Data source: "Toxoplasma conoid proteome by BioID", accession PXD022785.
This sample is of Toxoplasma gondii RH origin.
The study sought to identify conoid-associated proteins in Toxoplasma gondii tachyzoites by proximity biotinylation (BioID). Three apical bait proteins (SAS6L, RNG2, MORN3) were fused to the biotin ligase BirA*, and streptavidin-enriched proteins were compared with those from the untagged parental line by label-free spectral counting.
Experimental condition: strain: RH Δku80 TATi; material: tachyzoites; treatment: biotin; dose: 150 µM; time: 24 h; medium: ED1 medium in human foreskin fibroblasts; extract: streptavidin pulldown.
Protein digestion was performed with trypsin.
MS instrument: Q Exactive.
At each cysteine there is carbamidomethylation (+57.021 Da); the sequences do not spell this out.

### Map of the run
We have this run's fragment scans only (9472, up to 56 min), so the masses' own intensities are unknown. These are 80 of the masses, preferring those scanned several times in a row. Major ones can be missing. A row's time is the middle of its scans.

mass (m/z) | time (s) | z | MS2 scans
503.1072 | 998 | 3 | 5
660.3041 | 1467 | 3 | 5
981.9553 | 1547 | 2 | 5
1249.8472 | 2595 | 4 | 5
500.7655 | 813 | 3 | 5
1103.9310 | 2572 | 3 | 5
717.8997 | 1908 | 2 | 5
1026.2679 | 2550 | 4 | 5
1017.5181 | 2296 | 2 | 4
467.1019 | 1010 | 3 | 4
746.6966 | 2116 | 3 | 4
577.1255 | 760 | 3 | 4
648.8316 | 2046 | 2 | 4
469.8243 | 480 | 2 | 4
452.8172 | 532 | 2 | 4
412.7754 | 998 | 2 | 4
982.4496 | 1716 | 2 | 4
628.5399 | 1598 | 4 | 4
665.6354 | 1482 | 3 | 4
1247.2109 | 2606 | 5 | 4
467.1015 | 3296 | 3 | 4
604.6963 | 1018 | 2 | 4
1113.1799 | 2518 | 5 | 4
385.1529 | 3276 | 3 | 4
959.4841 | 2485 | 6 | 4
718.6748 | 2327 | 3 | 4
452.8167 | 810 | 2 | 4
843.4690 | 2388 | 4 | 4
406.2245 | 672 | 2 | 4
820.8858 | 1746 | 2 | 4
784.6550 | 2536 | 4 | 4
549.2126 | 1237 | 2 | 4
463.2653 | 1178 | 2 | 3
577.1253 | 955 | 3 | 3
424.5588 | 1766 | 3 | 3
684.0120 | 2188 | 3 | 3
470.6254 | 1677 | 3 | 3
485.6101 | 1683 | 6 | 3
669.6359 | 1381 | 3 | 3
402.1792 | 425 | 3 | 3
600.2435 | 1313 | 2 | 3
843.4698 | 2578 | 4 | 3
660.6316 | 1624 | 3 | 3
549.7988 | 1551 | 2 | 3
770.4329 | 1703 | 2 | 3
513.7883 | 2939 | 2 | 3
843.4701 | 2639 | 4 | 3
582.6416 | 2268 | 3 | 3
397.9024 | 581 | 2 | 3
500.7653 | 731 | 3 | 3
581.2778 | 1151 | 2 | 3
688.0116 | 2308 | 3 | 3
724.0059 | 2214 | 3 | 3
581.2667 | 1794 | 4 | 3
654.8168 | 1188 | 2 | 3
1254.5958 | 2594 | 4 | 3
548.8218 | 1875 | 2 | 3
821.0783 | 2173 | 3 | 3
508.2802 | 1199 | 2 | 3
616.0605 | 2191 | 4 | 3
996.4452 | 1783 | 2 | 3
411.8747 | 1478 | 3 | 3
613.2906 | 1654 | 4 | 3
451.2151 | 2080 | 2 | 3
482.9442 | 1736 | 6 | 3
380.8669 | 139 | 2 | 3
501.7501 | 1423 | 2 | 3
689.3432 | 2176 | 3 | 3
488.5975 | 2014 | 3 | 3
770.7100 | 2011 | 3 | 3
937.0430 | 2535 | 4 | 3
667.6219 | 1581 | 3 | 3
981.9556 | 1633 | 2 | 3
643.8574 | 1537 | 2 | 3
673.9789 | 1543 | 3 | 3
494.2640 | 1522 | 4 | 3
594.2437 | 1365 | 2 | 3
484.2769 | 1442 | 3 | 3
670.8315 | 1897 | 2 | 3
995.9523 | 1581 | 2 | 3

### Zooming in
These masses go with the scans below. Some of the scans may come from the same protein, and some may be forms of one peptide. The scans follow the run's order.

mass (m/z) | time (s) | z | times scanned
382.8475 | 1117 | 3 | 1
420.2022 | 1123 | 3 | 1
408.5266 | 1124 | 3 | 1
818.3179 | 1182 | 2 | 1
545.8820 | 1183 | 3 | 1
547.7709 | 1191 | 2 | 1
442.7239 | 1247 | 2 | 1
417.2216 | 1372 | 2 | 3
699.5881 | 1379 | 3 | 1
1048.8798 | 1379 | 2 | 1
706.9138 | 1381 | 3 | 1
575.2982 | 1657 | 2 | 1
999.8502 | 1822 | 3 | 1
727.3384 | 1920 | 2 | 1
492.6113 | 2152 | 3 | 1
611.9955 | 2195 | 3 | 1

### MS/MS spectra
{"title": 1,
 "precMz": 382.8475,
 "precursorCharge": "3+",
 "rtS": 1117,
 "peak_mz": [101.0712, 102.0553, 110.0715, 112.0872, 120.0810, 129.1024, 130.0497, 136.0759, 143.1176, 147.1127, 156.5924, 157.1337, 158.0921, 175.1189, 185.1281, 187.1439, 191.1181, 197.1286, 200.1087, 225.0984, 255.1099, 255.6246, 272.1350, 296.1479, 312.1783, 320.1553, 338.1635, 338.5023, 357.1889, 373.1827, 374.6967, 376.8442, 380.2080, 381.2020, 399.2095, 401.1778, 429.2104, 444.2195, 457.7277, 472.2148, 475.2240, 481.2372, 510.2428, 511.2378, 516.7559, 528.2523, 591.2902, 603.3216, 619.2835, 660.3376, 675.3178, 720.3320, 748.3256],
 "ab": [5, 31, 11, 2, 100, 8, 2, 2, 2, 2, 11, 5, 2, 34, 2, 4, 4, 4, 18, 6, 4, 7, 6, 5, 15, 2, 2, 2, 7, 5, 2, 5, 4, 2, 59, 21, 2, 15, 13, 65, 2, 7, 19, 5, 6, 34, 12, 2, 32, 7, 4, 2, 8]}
Annotated peaks:
175.1189  y1
312.1783  y2
156.5924  y2++
399.2095  y3
200.1087  y3++
528.2523  y4
675.3178  y5
338.1635  y5++
272.1350  b2
401.1778  b3
472.2148  b4
619.2835  b5
748.3256  b6
158.0921  y1-NH3
381.2020  y3-H2O
510.2428  y4-H2O
255.6246  y4-H2O++
255.1099  b2-NH3
373.1827  a3
444.2195  a4
591.2902  a5
720.3320  a6
376.8442  precursor-H2O+++
225.0984  internal SH
357.1889  internal REA
102.0553  immonium E
110.0715  immonium H
112.0872  immonium R-NH3
120.0810  immonium F
Top candidate: DREAFESHR
Conf.: 99%
Source protein: Nucleoredoxin (BN1205_023230, A0A0F7UXJ4)

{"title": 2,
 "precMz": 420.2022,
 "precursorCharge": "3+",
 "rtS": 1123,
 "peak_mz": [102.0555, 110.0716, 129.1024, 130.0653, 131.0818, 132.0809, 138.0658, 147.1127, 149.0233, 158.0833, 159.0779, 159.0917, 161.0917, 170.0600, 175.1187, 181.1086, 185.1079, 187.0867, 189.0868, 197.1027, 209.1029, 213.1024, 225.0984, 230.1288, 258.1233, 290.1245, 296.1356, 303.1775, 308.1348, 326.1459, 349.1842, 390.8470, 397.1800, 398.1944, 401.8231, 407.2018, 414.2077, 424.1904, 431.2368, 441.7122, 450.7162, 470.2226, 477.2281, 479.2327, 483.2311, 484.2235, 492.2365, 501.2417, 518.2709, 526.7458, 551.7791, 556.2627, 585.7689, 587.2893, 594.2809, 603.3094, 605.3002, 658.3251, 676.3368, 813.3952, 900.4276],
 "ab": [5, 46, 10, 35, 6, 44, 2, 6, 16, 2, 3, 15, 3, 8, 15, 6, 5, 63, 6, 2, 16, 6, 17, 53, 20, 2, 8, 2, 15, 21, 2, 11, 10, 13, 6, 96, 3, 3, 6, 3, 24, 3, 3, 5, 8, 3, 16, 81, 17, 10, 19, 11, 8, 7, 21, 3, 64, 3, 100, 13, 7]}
Annotated peaks:
175.1187  y1
303.1775  y2
431.2368  y3
518.2709  y4
605.3002  y5
676.3368  y6
813.3952  y7
407.2018  y7++
900.4276  y8
450.7162  y8++
501.2417  y9++
594.2809  y10++
258.1233  b2
414.2077  y3-NH3
587.2893  y5-H2O
658.3251  y6-H2O
398.1944  y7-H2O++
441.7122  y8-H2O++
492.2365  y9-H2O++
585.7689  y10-NH3++
230.1288  a2
131.0818  internal AS-CO
159.0779  internal AS
161.0917  internal TS-CO
181.1086  internal HA-CO
189.0868  internal TS
197.1027  internal SH-CO
209.1029  internal HA
225.0984  internal SH
296.1356  internal SHA
308.1348  internal TSH-H2O
326.1459  internal TSH
397.1800  internal TSHA
110.0716  immonium H
159.0917  immonium W
Top candidate: AWTSHASSQQR
Conf.: 99%
Source protein: DEAH-box RNA/DNA helicase, putative (BN1205_009850, B9QI34)

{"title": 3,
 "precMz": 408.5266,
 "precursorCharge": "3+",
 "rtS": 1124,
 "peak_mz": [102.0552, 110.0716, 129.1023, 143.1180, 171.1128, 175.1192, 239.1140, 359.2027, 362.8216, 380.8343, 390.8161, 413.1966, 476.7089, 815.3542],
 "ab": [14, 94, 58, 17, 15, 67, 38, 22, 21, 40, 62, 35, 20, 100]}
Annotated peaks:
175.1192  y1
359.2027  y3
815.3542  y7
476.7089  y8++
171.1128  b2
143.1180  a2
239.1140  internal TH
102.0552  immonium E
110.0716  immonium H
Top candidate: VATHPDDEPSR
Conf.: 90%
Source protein: RNA binding protein, putative (BN1205_030410, B9PZS7)

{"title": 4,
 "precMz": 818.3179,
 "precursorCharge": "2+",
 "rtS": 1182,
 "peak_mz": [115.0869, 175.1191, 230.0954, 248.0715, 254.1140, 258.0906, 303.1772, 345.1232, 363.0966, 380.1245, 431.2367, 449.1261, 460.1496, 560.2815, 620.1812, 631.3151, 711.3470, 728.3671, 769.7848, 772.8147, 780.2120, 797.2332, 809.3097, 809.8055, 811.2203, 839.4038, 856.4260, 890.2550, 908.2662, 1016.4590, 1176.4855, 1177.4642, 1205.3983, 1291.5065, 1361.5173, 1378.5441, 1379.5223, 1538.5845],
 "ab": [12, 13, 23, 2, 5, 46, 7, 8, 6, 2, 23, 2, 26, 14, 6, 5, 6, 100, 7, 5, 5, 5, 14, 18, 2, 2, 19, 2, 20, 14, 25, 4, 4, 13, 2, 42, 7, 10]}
Annotated peaks:
175.1191  y1
303.1772  y2
431.2367  y3
560.2815  y4
631.3151  y5
728.3671  y6
856.4260  y7
1016.4590  y8
1176.4855  y9
1291.5065  y10
1378.5441  y11
1538.5845  y12
769.7848  y12++
258.0906  b2
345.1232  b3
460.1496  b4
620.1812  b5
780.2120  b6
908.2662  b7
1205.3983  b10
711.3470  y6-NH3
839.4038  y7-NH3
1361.5173  y11-NH3
890.2550  b7-H2O
230.0954  a2
809.3097  precursor-H2O++
809.8055  precursor-NH3++
248.0715  internal CS
363.0966  internal CSD
449.1261  internal CCQ
Top candidate: PCSDCCQPAEQQR
Conf.: 99%
Source protein: Alveolin domain containing intermediate filament IMC1 (BN1205_024030, A0A0F7V263)

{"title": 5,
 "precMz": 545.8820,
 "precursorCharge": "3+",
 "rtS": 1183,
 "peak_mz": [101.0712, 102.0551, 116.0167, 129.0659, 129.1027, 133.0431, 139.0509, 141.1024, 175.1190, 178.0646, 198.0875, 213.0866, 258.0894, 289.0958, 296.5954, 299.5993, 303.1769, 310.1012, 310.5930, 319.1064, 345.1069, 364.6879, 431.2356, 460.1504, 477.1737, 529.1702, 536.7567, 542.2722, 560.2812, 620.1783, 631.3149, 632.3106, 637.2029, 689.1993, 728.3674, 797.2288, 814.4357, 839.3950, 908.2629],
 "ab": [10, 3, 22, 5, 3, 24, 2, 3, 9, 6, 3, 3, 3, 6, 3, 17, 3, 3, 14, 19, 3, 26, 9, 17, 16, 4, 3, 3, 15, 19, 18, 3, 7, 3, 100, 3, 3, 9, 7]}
The same neutral mass as scan 4, at another charge and at about the same time. The peaks in common include that scan's b5, b7, y1, y2, y3, y4, y5 and y6.
Annotated peaks:
175.1190  y1
303.1769  y2
431.2356  y3
560.2812  y4
631.3149  y5
728.3674  y6
364.6879  y6++
258.0894  b2
460.1504  b4
620.1783  b5
908.2629  b7
542.2722  y4-H2O
839.3950  y7-NH3
289.0958  internal CQ
101.0712  immonium Q
102.0551  immonium E
133.0431  immonium C(cam)
Top candidate: PCSDCCQPAEQQR
Conf.: 99%
Source protein: Alveolin domain containing intermediate filament IMC1 (BN1205_024030, A0A0F7V263)

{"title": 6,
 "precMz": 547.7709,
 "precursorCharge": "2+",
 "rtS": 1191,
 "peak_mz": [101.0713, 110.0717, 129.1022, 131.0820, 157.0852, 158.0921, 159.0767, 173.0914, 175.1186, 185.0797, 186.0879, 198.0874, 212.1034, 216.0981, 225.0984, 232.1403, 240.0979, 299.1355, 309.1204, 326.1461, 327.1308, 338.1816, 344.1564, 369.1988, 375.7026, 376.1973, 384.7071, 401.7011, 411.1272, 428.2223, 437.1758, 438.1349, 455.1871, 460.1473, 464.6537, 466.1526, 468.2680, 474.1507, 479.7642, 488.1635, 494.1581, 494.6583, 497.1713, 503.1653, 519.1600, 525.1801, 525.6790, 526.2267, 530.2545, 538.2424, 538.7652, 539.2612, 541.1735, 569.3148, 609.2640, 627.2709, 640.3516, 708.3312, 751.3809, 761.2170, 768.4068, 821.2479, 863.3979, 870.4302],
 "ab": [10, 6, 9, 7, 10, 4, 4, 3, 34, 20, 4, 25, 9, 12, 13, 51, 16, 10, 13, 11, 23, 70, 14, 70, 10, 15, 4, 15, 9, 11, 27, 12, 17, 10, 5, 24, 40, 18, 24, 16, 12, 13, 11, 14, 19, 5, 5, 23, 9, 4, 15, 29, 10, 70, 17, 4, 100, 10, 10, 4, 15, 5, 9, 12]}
Annotated peaks:
175.1186  y1
232.1403  y2
369.1988  y3
468.2680  y4
569.3148  y5
640.3516  y6
768.4068  y7
384.7071  y7++
428.2223  y8++
240.0979  b3
327.1308  b4
455.1871  b5
526.2267  b6
627.2709  b7
863.3979  b9
158.0921  y1-NH3
751.3809  y7-NH3
375.7026  y7-H2O++
376.1973  y7-NH3++
309.1204  b4-H2O
437.1758  b5-H2O
609.2640  b7-H2O
708.3312  b8-H2O
212.1034  a3
299.1355  a4
538.7652  precursor-H2O++
539.2612  precursor-NH3++
131.0820  internal AS-CO
159.0767  internal AS
173.0914  internal AT
198.0874  internal SQ-H2O
216.0981  internal SQ
338.1816  internal TVH
344.1564  internal GASQ
101.0713  immonium Q
110.0717  immonium H
Top candidate: (-17.03)-QGASQATVHGR
Conf.: 99%
Source protein: DEAH-box RNA/DNA helicase, putative (BN1205_009850, B9QI34)

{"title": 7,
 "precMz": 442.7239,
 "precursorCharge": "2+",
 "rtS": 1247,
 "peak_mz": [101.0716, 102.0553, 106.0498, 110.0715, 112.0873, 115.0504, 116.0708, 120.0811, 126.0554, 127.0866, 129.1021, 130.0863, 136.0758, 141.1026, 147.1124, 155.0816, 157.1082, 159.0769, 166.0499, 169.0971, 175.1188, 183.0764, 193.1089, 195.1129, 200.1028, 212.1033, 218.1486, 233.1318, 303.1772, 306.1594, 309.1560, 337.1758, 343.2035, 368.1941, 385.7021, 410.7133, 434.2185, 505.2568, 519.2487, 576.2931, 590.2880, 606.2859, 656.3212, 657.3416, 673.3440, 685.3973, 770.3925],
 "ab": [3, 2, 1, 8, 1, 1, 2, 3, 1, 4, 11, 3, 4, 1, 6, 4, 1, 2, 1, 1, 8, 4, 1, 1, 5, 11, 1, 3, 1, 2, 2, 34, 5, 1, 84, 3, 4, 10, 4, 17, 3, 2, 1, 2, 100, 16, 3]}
Annotated peaks:
175.1188  y1
306.1594  y2
434.2185  y3
505.2568  y4
576.2931  y5
673.3440  y6
337.1758  y6++
770.3925  y7
385.7021  y7++
115.0504  b2
212.1033  b3
309.1560  b4
157.1082  y1-H2O
656.3212  y6-NH3
127.0866  internal GP-CO
141.1026  internal PA-CO
155.0816  internal GP
169.0971  internal PA
195.1129  internal PP
200.1028  internal AQ
368.1941  internal PAAQ
101.0716  immonium Q
112.0873  immonium R-NH3
Top candidate: GGPPAAQMR
Conf.: 99%
Source protein: DEAH-box RNA/DNA helicase, putative (BN1205_009850, B9QI34)

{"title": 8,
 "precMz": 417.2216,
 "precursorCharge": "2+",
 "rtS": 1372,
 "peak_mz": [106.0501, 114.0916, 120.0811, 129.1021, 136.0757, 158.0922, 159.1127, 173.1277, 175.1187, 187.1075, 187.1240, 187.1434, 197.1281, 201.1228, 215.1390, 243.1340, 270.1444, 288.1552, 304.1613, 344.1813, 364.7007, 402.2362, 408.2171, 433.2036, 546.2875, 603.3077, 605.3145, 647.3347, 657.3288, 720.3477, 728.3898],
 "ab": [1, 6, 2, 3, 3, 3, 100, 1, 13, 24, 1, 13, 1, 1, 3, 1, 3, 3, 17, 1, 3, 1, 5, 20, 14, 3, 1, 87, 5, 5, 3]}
Annotated peaks:
175.1187  y1
304.1613  y2
433.2036  y3
546.2875  y4
647.3347  y5
187.1075  b2
288.1552  b3
158.0922  y1-NH3
728.3898  y6-H2O
364.7007  y6-H2O++
270.1444  b3-H2O
159.1127  a2
408.2171  precursor-H2O++
173.1277  internal VT-CO
187.1434  internal TL-CO
197.1281  internal TL-H2O
201.1228  internal VT
215.1390  internal TL
243.1340  internal LE
344.1813  internal TLE
Top candidate: SVTLEER
Conf.: 99%
Source protein: Alveolin domain containing intermediate filament IMC1 (BN1205_024030, A0A0F7V263)

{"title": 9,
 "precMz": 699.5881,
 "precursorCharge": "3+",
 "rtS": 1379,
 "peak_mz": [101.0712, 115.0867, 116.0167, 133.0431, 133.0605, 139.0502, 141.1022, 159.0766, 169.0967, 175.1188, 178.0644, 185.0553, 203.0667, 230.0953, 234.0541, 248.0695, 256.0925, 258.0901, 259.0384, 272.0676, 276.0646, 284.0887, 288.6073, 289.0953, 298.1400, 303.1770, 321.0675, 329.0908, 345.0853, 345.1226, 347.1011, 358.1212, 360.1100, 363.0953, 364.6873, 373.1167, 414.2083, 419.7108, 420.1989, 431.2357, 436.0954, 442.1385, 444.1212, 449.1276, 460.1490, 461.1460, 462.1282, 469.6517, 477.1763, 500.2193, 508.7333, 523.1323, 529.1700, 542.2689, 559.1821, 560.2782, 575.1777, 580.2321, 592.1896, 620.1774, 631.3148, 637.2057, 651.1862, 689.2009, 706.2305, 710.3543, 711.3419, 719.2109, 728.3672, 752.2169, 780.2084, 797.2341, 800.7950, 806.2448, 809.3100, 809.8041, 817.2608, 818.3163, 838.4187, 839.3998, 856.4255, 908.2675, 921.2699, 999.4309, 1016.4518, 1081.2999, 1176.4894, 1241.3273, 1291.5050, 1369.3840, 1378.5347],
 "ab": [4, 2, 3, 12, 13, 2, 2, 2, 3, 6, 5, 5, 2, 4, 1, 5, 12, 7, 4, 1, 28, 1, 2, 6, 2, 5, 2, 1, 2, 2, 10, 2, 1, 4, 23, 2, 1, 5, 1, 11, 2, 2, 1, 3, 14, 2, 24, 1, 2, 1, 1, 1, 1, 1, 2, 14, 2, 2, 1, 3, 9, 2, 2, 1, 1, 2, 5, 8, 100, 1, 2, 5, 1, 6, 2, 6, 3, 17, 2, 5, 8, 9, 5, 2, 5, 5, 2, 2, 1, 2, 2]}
Relative to scan 5, this peptide measures about 461.12 Da heavier. Shared peaks include scan 5's y1, y2, y3, y4, y5, y6 and y6++. Shifted by that mass: that scan's b2 to 719.2109 (b6 here), b4 to 921.2699 (b8 here), b5 to 1081.2999 (b9 here), b7 to 1369.3840 (b11 here).
Annotated peaks:
175.1188  y1
303.1770  y2
431.2357  y3
560.2782  y4
631.3148  y5
728.3672  y6
364.6873  y6++
856.4255  y7
1016.4518  y8
508.7333  y8++
1176.4894  y9
1291.5050  y10
1378.5347  y11
818.3163  y13++
276.0646  b2
347.1011  b3
462.1282  b4
559.1821  b5
719.2109  b6
806.2448  b7
921.2699  b8
1081.2999  b9
1241.3273  b10
1369.3840  b11
414.2083  y3-NH3
542.2689  y4-H2O
710.3543  y6-H2O
711.3419  y6-NH3
838.4187  y7-H2O
839.3998  y7-NH3
419.7108  y7-H2O++
420.1989  y7-NH3++
999.4309  y8-NH3
500.2193  y8-NH3++
580.2321  y9-NH3++
809.3100  y13-H2O++
809.8041  y13-NH3++
329.0908  b3-H2O
444.1212  b4-H2O
248.0695  a2
141.1022  internal PA-CO
169.0967  internal PA
185.0553  internal SD-H2O
203.0667  internal SD
230.0953  internal PC-CO
258.0901  internal PC
289.0953  internal CQ
298.1400  internal PAE
321.0675  internal CC
345.0853  internal CSD-H2O
345.1226  internal PCS
363.0953  internal CSD
373.1167  internal DPC
436.0954  internal DCC
449.1276  internal CCQ
460.1490  internal DPCS
620.1774  internal PCSDC
780.2084  internal PCSDCC
101.0712  immonium Q
133.0431  immonium C(cam)
Top candidate: DCADPCSDCCQPAEQQR
Conf.: 99%
Source protein: Alveolin domain containing intermediate filament IMC1 (BN1205_024030, A0A0F7V263)

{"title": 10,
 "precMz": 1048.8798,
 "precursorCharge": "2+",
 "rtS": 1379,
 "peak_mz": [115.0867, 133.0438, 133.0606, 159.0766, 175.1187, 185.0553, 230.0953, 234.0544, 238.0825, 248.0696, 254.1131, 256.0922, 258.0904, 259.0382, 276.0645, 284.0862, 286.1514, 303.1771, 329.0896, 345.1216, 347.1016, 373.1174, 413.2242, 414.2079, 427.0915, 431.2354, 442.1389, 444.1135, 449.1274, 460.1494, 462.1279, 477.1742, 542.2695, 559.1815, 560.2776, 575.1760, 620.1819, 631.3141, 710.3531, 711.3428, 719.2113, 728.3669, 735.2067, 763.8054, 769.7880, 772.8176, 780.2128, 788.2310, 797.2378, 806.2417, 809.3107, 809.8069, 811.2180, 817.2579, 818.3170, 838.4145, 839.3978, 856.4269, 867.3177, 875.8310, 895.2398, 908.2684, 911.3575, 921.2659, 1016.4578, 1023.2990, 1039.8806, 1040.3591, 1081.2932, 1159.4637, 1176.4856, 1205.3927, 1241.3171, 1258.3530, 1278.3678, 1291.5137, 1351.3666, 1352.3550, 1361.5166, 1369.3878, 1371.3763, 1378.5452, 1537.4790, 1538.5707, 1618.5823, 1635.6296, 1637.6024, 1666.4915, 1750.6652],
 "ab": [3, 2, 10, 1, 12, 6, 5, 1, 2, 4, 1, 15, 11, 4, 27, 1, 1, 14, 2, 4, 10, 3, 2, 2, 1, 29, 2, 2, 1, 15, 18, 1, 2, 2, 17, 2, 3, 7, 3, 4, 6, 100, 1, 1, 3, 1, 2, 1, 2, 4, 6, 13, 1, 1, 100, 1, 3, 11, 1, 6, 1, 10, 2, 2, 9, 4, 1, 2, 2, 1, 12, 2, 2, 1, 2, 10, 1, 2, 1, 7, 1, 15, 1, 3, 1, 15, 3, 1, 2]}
Same neutral mass as scan 9, at another charge and at about the same time. The peaks in common include scan 9's y5, y6, y7, y8, y9, y10, y11 and y13++.
Annotated peaks:
175.1187  y1
303.1771  y2
431.2354  y3
560.2776  y4
631.3141  y5
728.3669  y6
856.4269  y7
1016.4578  y8
1176.4856  y9
1291.5137  y10
1378.5452  y11
1538.5707  y12
769.7880  y12++
1635.6296  y13
818.3170  y13++
1750.6652  y14
875.8310  y14++
911.3575  y15++
276.0645  b2
347.1016  b3
462.1279  b4
559.1815  b5
719.2113  b6
806.2417  b7
921.2659  b8
1081.2932  b9
1369.3878  b11
1537.4790  b13
286.1514  y2-NH3
413.2242  y3-H2O
414.2079  y3-NH3
542.2695  y4-H2O
710.3531  y6-H2O
711.3428  y6-NH3
838.4145  y7-H2O
839.3978  y7-NH3
1159.4637  y9-NH3
1361.5166  y11-NH3
809.3107  y13-H2O++
809.8069  y13-NH3++
867.3177  y14-NH3++
329.0896  b3-H2O
444.1135  b4-H2O
788.2310  b7-H2O
1351.3666  b11-H2O
1352.3550  b11-NH3
248.0696  a2
1039.8806  precursor-H2O++
1040.3591  precursor-NH3++
230.0953  internal PC-CO
258.0904  internal PC
345.1216  internal PCS
373.1174  internal DPC
449.1274  internal CCQ
460.1494  internal DPCS
620.1819  internal PCSDC
780.2128  internal PCSDCC
133.0438  immonium C(cam)
Top candidate: DCADPCSDCCQPAEQQR
Conf.: 99%
Source protein: Alveolin domain containing intermediate filament IMC1 (BN1205_024030, A0A0F7V263)

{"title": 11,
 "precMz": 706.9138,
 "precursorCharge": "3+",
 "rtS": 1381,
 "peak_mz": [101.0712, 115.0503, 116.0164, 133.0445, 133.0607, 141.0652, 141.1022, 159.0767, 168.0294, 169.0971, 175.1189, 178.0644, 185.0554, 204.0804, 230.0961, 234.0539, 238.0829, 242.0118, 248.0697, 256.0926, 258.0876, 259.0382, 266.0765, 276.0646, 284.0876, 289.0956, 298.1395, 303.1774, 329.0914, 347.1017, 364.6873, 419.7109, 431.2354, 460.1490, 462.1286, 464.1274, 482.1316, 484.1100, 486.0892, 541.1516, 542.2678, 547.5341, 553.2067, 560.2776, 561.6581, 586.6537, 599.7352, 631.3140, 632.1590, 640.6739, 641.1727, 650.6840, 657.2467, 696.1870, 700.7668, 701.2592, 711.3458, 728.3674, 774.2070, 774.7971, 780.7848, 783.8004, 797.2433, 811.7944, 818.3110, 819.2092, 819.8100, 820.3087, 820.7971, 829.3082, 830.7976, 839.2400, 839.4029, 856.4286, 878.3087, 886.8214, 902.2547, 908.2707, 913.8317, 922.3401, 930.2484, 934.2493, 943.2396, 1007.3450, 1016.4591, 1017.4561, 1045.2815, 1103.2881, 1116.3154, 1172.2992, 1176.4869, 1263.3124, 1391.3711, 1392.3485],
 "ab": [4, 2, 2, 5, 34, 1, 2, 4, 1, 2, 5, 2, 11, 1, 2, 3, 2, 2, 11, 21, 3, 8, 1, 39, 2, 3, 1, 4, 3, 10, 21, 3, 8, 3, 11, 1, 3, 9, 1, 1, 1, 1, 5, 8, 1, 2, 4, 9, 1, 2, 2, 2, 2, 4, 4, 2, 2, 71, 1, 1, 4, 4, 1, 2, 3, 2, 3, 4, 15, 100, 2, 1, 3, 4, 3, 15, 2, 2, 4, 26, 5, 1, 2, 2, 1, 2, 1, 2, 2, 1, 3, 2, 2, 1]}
Relative to scan 10, the neutral mass is about 21.97 Da heavier. Recurring here: scan 10's y2, y3, y4, y5, y6, y7, y8 and y9. Shifted by that mass, divided by the ion's charge: scan 10's b9 to 1103.2881, b11 to 1391.3711, y12++ to 780.7848, y13++ to 829.3082, y14++ to 886.8214.
Annotated peaks:
175.1189  y1
303.1774  y2
431.2354  y3
560.2776  y4
631.3140  y5
728.3674  y6
364.6873  y6++
856.4286  y7
1016.4591  y8
1176.4869  y9
657.2467  y10++
700.7668  y11++
780.7848  y12++
829.3082  y13++
886.8214  y14++
922.3401  y15++
276.0646  b2
347.1017  b3
462.1286  b4
1103.2881  b9
1263.3124  b10
1391.3711  b11
542.2678  y4-H2O
711.3458  y6-NH3
839.4029  y7-NH3
419.7109  y7-H2O++
820.3087  y13-H2O++
820.7971  y13-NH3++
878.3087  y14-NH3++
913.8317  y15-NH3++
329.0914  b3-H2O
248.0697  a2
141.1022  internal PA-CO
169.0971  internal PA
289.0956  internal CQ
298.1395  internal PAE
460.1490  internal DPCS
482.1316  internal PCSD(+21.98)
101.0712  immonium Q
133.0445  immonium C(cam)
1017.4561  y8 iso1
Top candidate: DCADPCSDCCQPAEQQR with a sodium ion in place of a proton (+21.982 Da) (unlocalised)
Conf.: 90%
Source protein: Alveolin domain containing intermediate filament IMC1 (BN1205_024030, A0A0F7V263)

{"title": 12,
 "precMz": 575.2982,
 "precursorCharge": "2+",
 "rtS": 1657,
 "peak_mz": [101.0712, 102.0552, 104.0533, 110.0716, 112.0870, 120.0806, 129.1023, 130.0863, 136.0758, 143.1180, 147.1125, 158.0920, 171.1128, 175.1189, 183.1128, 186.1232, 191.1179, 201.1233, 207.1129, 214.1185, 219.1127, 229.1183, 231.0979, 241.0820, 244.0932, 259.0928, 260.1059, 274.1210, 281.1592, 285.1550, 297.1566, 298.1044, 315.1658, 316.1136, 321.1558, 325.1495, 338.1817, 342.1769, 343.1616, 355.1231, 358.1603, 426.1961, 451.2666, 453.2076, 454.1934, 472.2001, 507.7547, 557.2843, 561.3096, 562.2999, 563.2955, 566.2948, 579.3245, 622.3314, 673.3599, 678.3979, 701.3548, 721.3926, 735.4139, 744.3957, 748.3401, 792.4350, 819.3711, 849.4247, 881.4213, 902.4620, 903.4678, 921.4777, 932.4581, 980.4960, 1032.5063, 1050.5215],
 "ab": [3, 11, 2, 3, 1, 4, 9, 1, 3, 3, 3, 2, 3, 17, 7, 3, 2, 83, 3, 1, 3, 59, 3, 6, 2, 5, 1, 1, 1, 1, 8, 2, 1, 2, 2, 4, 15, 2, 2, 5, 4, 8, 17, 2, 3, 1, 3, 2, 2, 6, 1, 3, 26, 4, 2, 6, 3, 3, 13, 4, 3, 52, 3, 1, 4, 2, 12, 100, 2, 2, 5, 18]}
Annotated peaks:
175.1189  y1
338.1817  y2
451.2666  y3
579.3245  y4
678.3979  y5
735.4139  y6
792.4350  y7
921.4777  y8
1050.5215  y9
229.1183  b2
358.1603  b3
472.2001  b5
158.0920  y1-NH3
321.1558  y2-NH3
561.3096  y4-H2O
562.2999  y4-NH3
903.4678  y8-H2O
1032.5063  y9-H2O
454.1934  b5-H2O
201.1233  a2
566.2948  precursor-H2O++
214.1185  internal GGV
231.0979  internal EE-CO
241.0820  internal EE-H2O
244.0932  internal EGG
259.0928  internal EE
285.1550  internal GVQ
298.1044  internal EEG-H2O
316.1136  internal EEG
342.1769  internal GGVQ
343.1616  internal EGGV
101.0712  immonium Q
102.0552  immonium E
112.0870  immonium R-NH3
136.0758  immonium Y
Top candidate: VEEGGVQLYR
Conf.: 99%
Source protein: DEAH-box RNA/DNA helicase, putative (BN1205_009850, B9QI34)

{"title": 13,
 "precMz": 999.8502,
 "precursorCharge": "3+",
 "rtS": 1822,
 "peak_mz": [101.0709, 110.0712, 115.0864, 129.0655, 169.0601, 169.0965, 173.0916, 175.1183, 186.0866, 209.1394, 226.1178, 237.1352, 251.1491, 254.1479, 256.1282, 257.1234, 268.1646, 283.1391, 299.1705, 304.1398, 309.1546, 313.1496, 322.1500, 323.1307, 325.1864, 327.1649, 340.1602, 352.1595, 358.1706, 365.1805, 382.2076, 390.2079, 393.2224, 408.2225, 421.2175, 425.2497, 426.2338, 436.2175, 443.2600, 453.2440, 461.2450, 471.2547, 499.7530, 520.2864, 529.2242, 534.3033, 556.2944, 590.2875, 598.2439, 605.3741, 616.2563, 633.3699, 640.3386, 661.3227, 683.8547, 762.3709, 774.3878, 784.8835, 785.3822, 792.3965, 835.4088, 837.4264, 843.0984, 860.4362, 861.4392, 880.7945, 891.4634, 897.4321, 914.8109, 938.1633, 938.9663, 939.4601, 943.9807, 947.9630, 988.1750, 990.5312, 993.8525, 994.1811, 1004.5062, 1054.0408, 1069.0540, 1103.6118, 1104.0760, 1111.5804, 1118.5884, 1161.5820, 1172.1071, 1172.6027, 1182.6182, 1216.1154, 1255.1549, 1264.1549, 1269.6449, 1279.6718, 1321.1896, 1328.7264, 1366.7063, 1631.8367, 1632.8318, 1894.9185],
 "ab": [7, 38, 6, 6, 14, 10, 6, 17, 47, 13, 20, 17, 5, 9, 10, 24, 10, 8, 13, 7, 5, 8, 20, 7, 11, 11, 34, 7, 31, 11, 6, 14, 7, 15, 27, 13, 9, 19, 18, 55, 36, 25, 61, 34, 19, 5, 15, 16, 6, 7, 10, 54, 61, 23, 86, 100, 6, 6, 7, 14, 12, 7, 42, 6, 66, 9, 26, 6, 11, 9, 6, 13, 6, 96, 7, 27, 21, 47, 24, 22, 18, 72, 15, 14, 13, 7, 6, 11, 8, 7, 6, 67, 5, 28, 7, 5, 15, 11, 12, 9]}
Annotated peaks:
175.1183  y1
390.2079  y3
461.2450  y4
590.2875  y5
661.3227  y6
762.3709  y7
861.4392  y8
499.7530  y9++
1111.5804  y10
556.2944  y10++
1182.6182  y11
1279.6718  y12
640.3386  y12++
1366.7063  y13
683.8547  y13++
784.8835  y15++
835.4088  y16++
1894.9185  y18
947.9630  y18++
1004.5062  y19++
1054.0408  y20++
1172.1071  y22++
1264.1549  y24++
186.0866  b2
257.1234  b3
358.1706  b4
471.2547  b5
792.3965  b8
891.4634  b9
990.5312  b10
1103.6118  b11
1328.7264  b13
1631.8367  b16
943.9807  b19++
1069.0540  b21++
1118.5884  b22++
938.9663  y18-H2O++
169.0601  b2-NH3
340.1602  b4-H2O
453.2440  b5-H2O
774.3878  b8-H2O
443.2600  a5
993.8525  precursor-H2O+++
994.1811  precursor-NH3+++
169.0965  internal PA
173.0916  internal AT
209.1394  internal HV-CO
226.1178  internal PQ
237.1352  internal HV
251.1491  internal IH
256.1282  internal SPA
304.1398  internal PSH-H2O
309.1546  internal PQT-H2O
322.1500  internal PSH
327.1649  internal PQT
421.2175  internal PSHV
520.2864  internal PSHVV
529.2242  internal PQTSD
616.2563  internal PQTSDS
633.3699  internal PSHVVL
101.0709  immonium Q
110.0712  immonium H
785.3822  y15++ iso1
939.4601  y18-H2O++ iso1
1172.6027  y22++ iso1
1632.8318  b16 iso1
Top candidate: GQATLPSHVVLPQTSDSPAIHVTAEASQR
Conf.: 99%
Source protein: Alveolin domain containing intermediate filament IMC1 (BN1205_024030, A0A0F7V263)

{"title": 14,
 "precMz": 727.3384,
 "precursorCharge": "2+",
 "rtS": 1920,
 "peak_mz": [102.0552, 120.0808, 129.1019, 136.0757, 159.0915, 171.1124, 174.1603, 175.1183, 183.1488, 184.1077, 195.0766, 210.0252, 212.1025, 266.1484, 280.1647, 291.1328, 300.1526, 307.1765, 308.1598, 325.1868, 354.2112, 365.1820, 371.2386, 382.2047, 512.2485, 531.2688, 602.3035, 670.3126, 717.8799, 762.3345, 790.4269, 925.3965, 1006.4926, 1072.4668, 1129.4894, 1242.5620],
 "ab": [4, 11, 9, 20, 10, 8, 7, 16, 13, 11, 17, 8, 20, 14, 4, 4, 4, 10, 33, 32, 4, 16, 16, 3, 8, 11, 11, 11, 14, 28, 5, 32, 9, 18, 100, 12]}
Annotated peaks:
175.1183  y1
371.2386  y3
531.2688  y4
602.3035  y5
762.3345  y6
925.3965  y7
1072.4668  y8
1129.4894  y9
1242.5620  y10
670.3126  y11++
212.1025  b2
325.1868  b3
382.2047  b4
354.2112  y3-NH3
195.0766  b2-NH3
307.1765  b3-H2O
308.1598  b3-NH3
365.1820  b4-NH3
512.2485  b5-NH3
184.1077  a2
171.1124  internal IG
120.0808  immonium F
136.0757  immonium Y
Top candidate: NPIGFYCACPVR
Conf.: 99%
Source protein: DEAH-box RNA/DNA helicase, putative (BN1205_009850, B9QI34)

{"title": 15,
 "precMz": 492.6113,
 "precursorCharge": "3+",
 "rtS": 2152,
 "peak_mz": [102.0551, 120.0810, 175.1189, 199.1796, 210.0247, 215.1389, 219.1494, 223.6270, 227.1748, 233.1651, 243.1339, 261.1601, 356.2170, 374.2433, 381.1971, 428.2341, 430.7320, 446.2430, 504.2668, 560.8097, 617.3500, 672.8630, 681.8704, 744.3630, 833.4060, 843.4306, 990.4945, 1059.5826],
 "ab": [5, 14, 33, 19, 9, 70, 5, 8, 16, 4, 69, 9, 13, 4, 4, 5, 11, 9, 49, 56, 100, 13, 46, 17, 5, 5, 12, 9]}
Annotated peaks:
175.1189  y1
446.2430  y3
223.6270  y3++
381.1971  y6++
430.7320  y7++
504.2668  y8++
560.8097  y9++
617.3500  y10++
681.8704  y11++
243.1339  b2
356.2170  b3
428.2341  y3-H2O
744.3630  y6-NH3
843.4306  y7-NH3
990.4945  y8-NH3
672.8630  y11-H2O++
215.1389  a2
199.1796  internal II-CO
227.1748  internal II
233.1651  internal IF-CO
261.1601  internal IF
374.2433  internal IIF
102.0551  immonium E
120.0810  immonium F
Top candidate: IEIIFVSLDRDR
Conf.: 99%
Source protein: Nucleoredoxin (BN1205_023230, A0A0F7UXJ4)

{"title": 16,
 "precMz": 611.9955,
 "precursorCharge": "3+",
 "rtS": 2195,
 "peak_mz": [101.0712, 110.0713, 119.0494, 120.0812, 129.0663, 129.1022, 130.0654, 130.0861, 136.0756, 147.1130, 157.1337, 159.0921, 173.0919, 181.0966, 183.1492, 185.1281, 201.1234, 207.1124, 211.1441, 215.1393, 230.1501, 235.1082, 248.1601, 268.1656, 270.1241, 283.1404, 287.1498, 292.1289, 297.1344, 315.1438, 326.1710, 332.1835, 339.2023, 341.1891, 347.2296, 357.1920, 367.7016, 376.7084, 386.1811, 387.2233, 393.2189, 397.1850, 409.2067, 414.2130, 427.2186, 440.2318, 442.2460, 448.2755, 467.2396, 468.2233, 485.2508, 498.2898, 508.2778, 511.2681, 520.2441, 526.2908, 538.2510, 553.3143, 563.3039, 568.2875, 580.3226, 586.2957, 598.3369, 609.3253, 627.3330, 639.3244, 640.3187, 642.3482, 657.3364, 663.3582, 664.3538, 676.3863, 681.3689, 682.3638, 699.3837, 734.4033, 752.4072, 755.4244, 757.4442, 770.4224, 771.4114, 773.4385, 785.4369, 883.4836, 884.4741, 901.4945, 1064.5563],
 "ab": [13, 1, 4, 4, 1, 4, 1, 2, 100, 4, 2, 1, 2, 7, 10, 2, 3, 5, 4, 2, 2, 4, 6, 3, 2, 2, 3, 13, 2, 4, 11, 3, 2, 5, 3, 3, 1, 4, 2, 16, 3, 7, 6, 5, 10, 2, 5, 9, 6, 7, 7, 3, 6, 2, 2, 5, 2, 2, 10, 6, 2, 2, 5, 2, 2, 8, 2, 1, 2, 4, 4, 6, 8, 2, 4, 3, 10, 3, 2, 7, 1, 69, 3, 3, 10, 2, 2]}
Annotated peaks:
147.1130  y1
248.1601  y2
347.2296  y3
448.2755  y4
563.3039  y5
676.3863  y6
773.4385  y7
387.2233  y7++
901.4945  y8
1064.5563  y9
315.1438  b2
414.2130  b3
485.2508  b4
598.3369  b5
699.3837  b6
770.4224  b7
129.1022  y1-H2O
130.0861  y1-NH3
230.1501  y2-H2O
755.4244  y7-H2O
883.4836  y8-H2O
884.4741  y8-NH3
442.2460  y8-H2O++
297.1344  b2-H2O
397.1850  b3-NH3
467.2396  b4-H2O
468.2233  b4-NH3
580.3226  b5-H2O
681.3689  b6-H2O
682.3638  b6-NH3
752.4072  b7-H2O
101.0712  a1
287.1498  a2
157.1337  internal AI-CO
173.0919  internal TA
183.1492  internal PI-CO
185.1281  internal AI
201.1234  internal TV
207.1124  internal AY-CO
211.1441  internal PI
215.1393  internal IT
235.1082  internal AY
292.1289  internal YQ
326.1710  internal PID
339.2023  internal QPI
357.1920  internal WVA
427.2186  internal PIDT
627.3330  internal PIDTVT
136.0756  immonium Y
159.0921  immonium W
Top candidate: QWVAITAYQPIDTVTK
Conf.: 99%
Source protein: Alveolin domain containing intermediate filament IMC1 (BN1205_024030, A0A0F7V263)

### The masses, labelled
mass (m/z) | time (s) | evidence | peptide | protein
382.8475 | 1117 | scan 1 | DREAFESHR | Nucleoredoxin (A0A0F7UXJ4)
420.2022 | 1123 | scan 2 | AWTSHASSQQR | DEAH-box RNA/DNA helicase, putative (B9QI34)
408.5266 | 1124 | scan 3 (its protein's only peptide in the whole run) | VATHPDDEPSR | RNA binding protein, putative (B9PZS7) (rests on one peptide)
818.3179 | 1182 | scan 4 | PCSDCCQPAEQQR | Alveolin domain containing intermediate filament IMC1 (A0A0F7V263)
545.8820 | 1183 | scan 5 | PCSDCCQPAEQQR | Alveolin domain containing intermediate filament IMC1 (A0A0F7V263)
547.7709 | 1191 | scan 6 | (-17.03)-QGASQATVHGR | DEAH-box RNA/DNA helicase, putative (B9QI34)
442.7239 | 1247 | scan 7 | GGPPAAQMR | DEAH-box RNA/DNA helicase, putative (B9QI34)
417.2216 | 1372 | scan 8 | SVTLEER | Alveolin domain containing intermediate filament IMC1 (A0A0F7V263)
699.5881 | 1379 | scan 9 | DCADPCSDCCQPAEQQR | Alveolin domain containing intermediate filament IMC1 (A0A0F7V263)
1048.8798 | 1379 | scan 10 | DCADPCSDCCQPAEQQR | Alveolin domain containing intermediate filament IMC1 (A0A0F7V263)
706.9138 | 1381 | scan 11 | DCADPCSDCCQPAEQQR with a sodium ion in place of a proton (+21.982 Da); the site is not settled | Alveolin domain containing intermediate filament IMC1 (A0A0F7V263)
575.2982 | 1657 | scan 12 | VEEGGVQLYR | DEAH-box RNA/DNA helicase, putative (B9QI34)
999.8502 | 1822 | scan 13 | GQATLPSHVVLPQTSDSPAIHVTAEASQR | Alveolin domain containing intermediate filament IMC1 (A0A0F7V263)
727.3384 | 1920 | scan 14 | NPIGFYCACPVR | DEAH-box RNA/DNA helicase, putative (B9QI34)
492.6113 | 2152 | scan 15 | IEIIFVSLDRDR | Nucleoredoxin (A0A0F7UXJ4)
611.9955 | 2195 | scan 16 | QWVAITAYQPIDTVTK | Alveolin domain containing intermediate filament IMC1 (A0A0F7V263)

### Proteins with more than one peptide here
- Scans 1 and 15: 2 peptides of Nucleoredoxin (BN1205_023230, A0A0F7UXJ4). These scans cover residues 108-126 of its 220 residues.
- Scans 2, 6, 7, 12 and 14: 5 peptides of DEAH-box RNA/DNA helicase, putative (BN1205_009850, B9QI34). These scans cover residues 593-601, 782-792, 1560-1581 and 1960-1970 of its 2234 residues.
- Scans 4, 5, 8, 9, 10, 11, 13 and 16: 5 peptides of Alveolin domain containing intermediate filament IMC1 (BN1205_024030, A0A0F7V263). These scans cover residues 4-49, 68-74 and 90-105 of its 609 residues.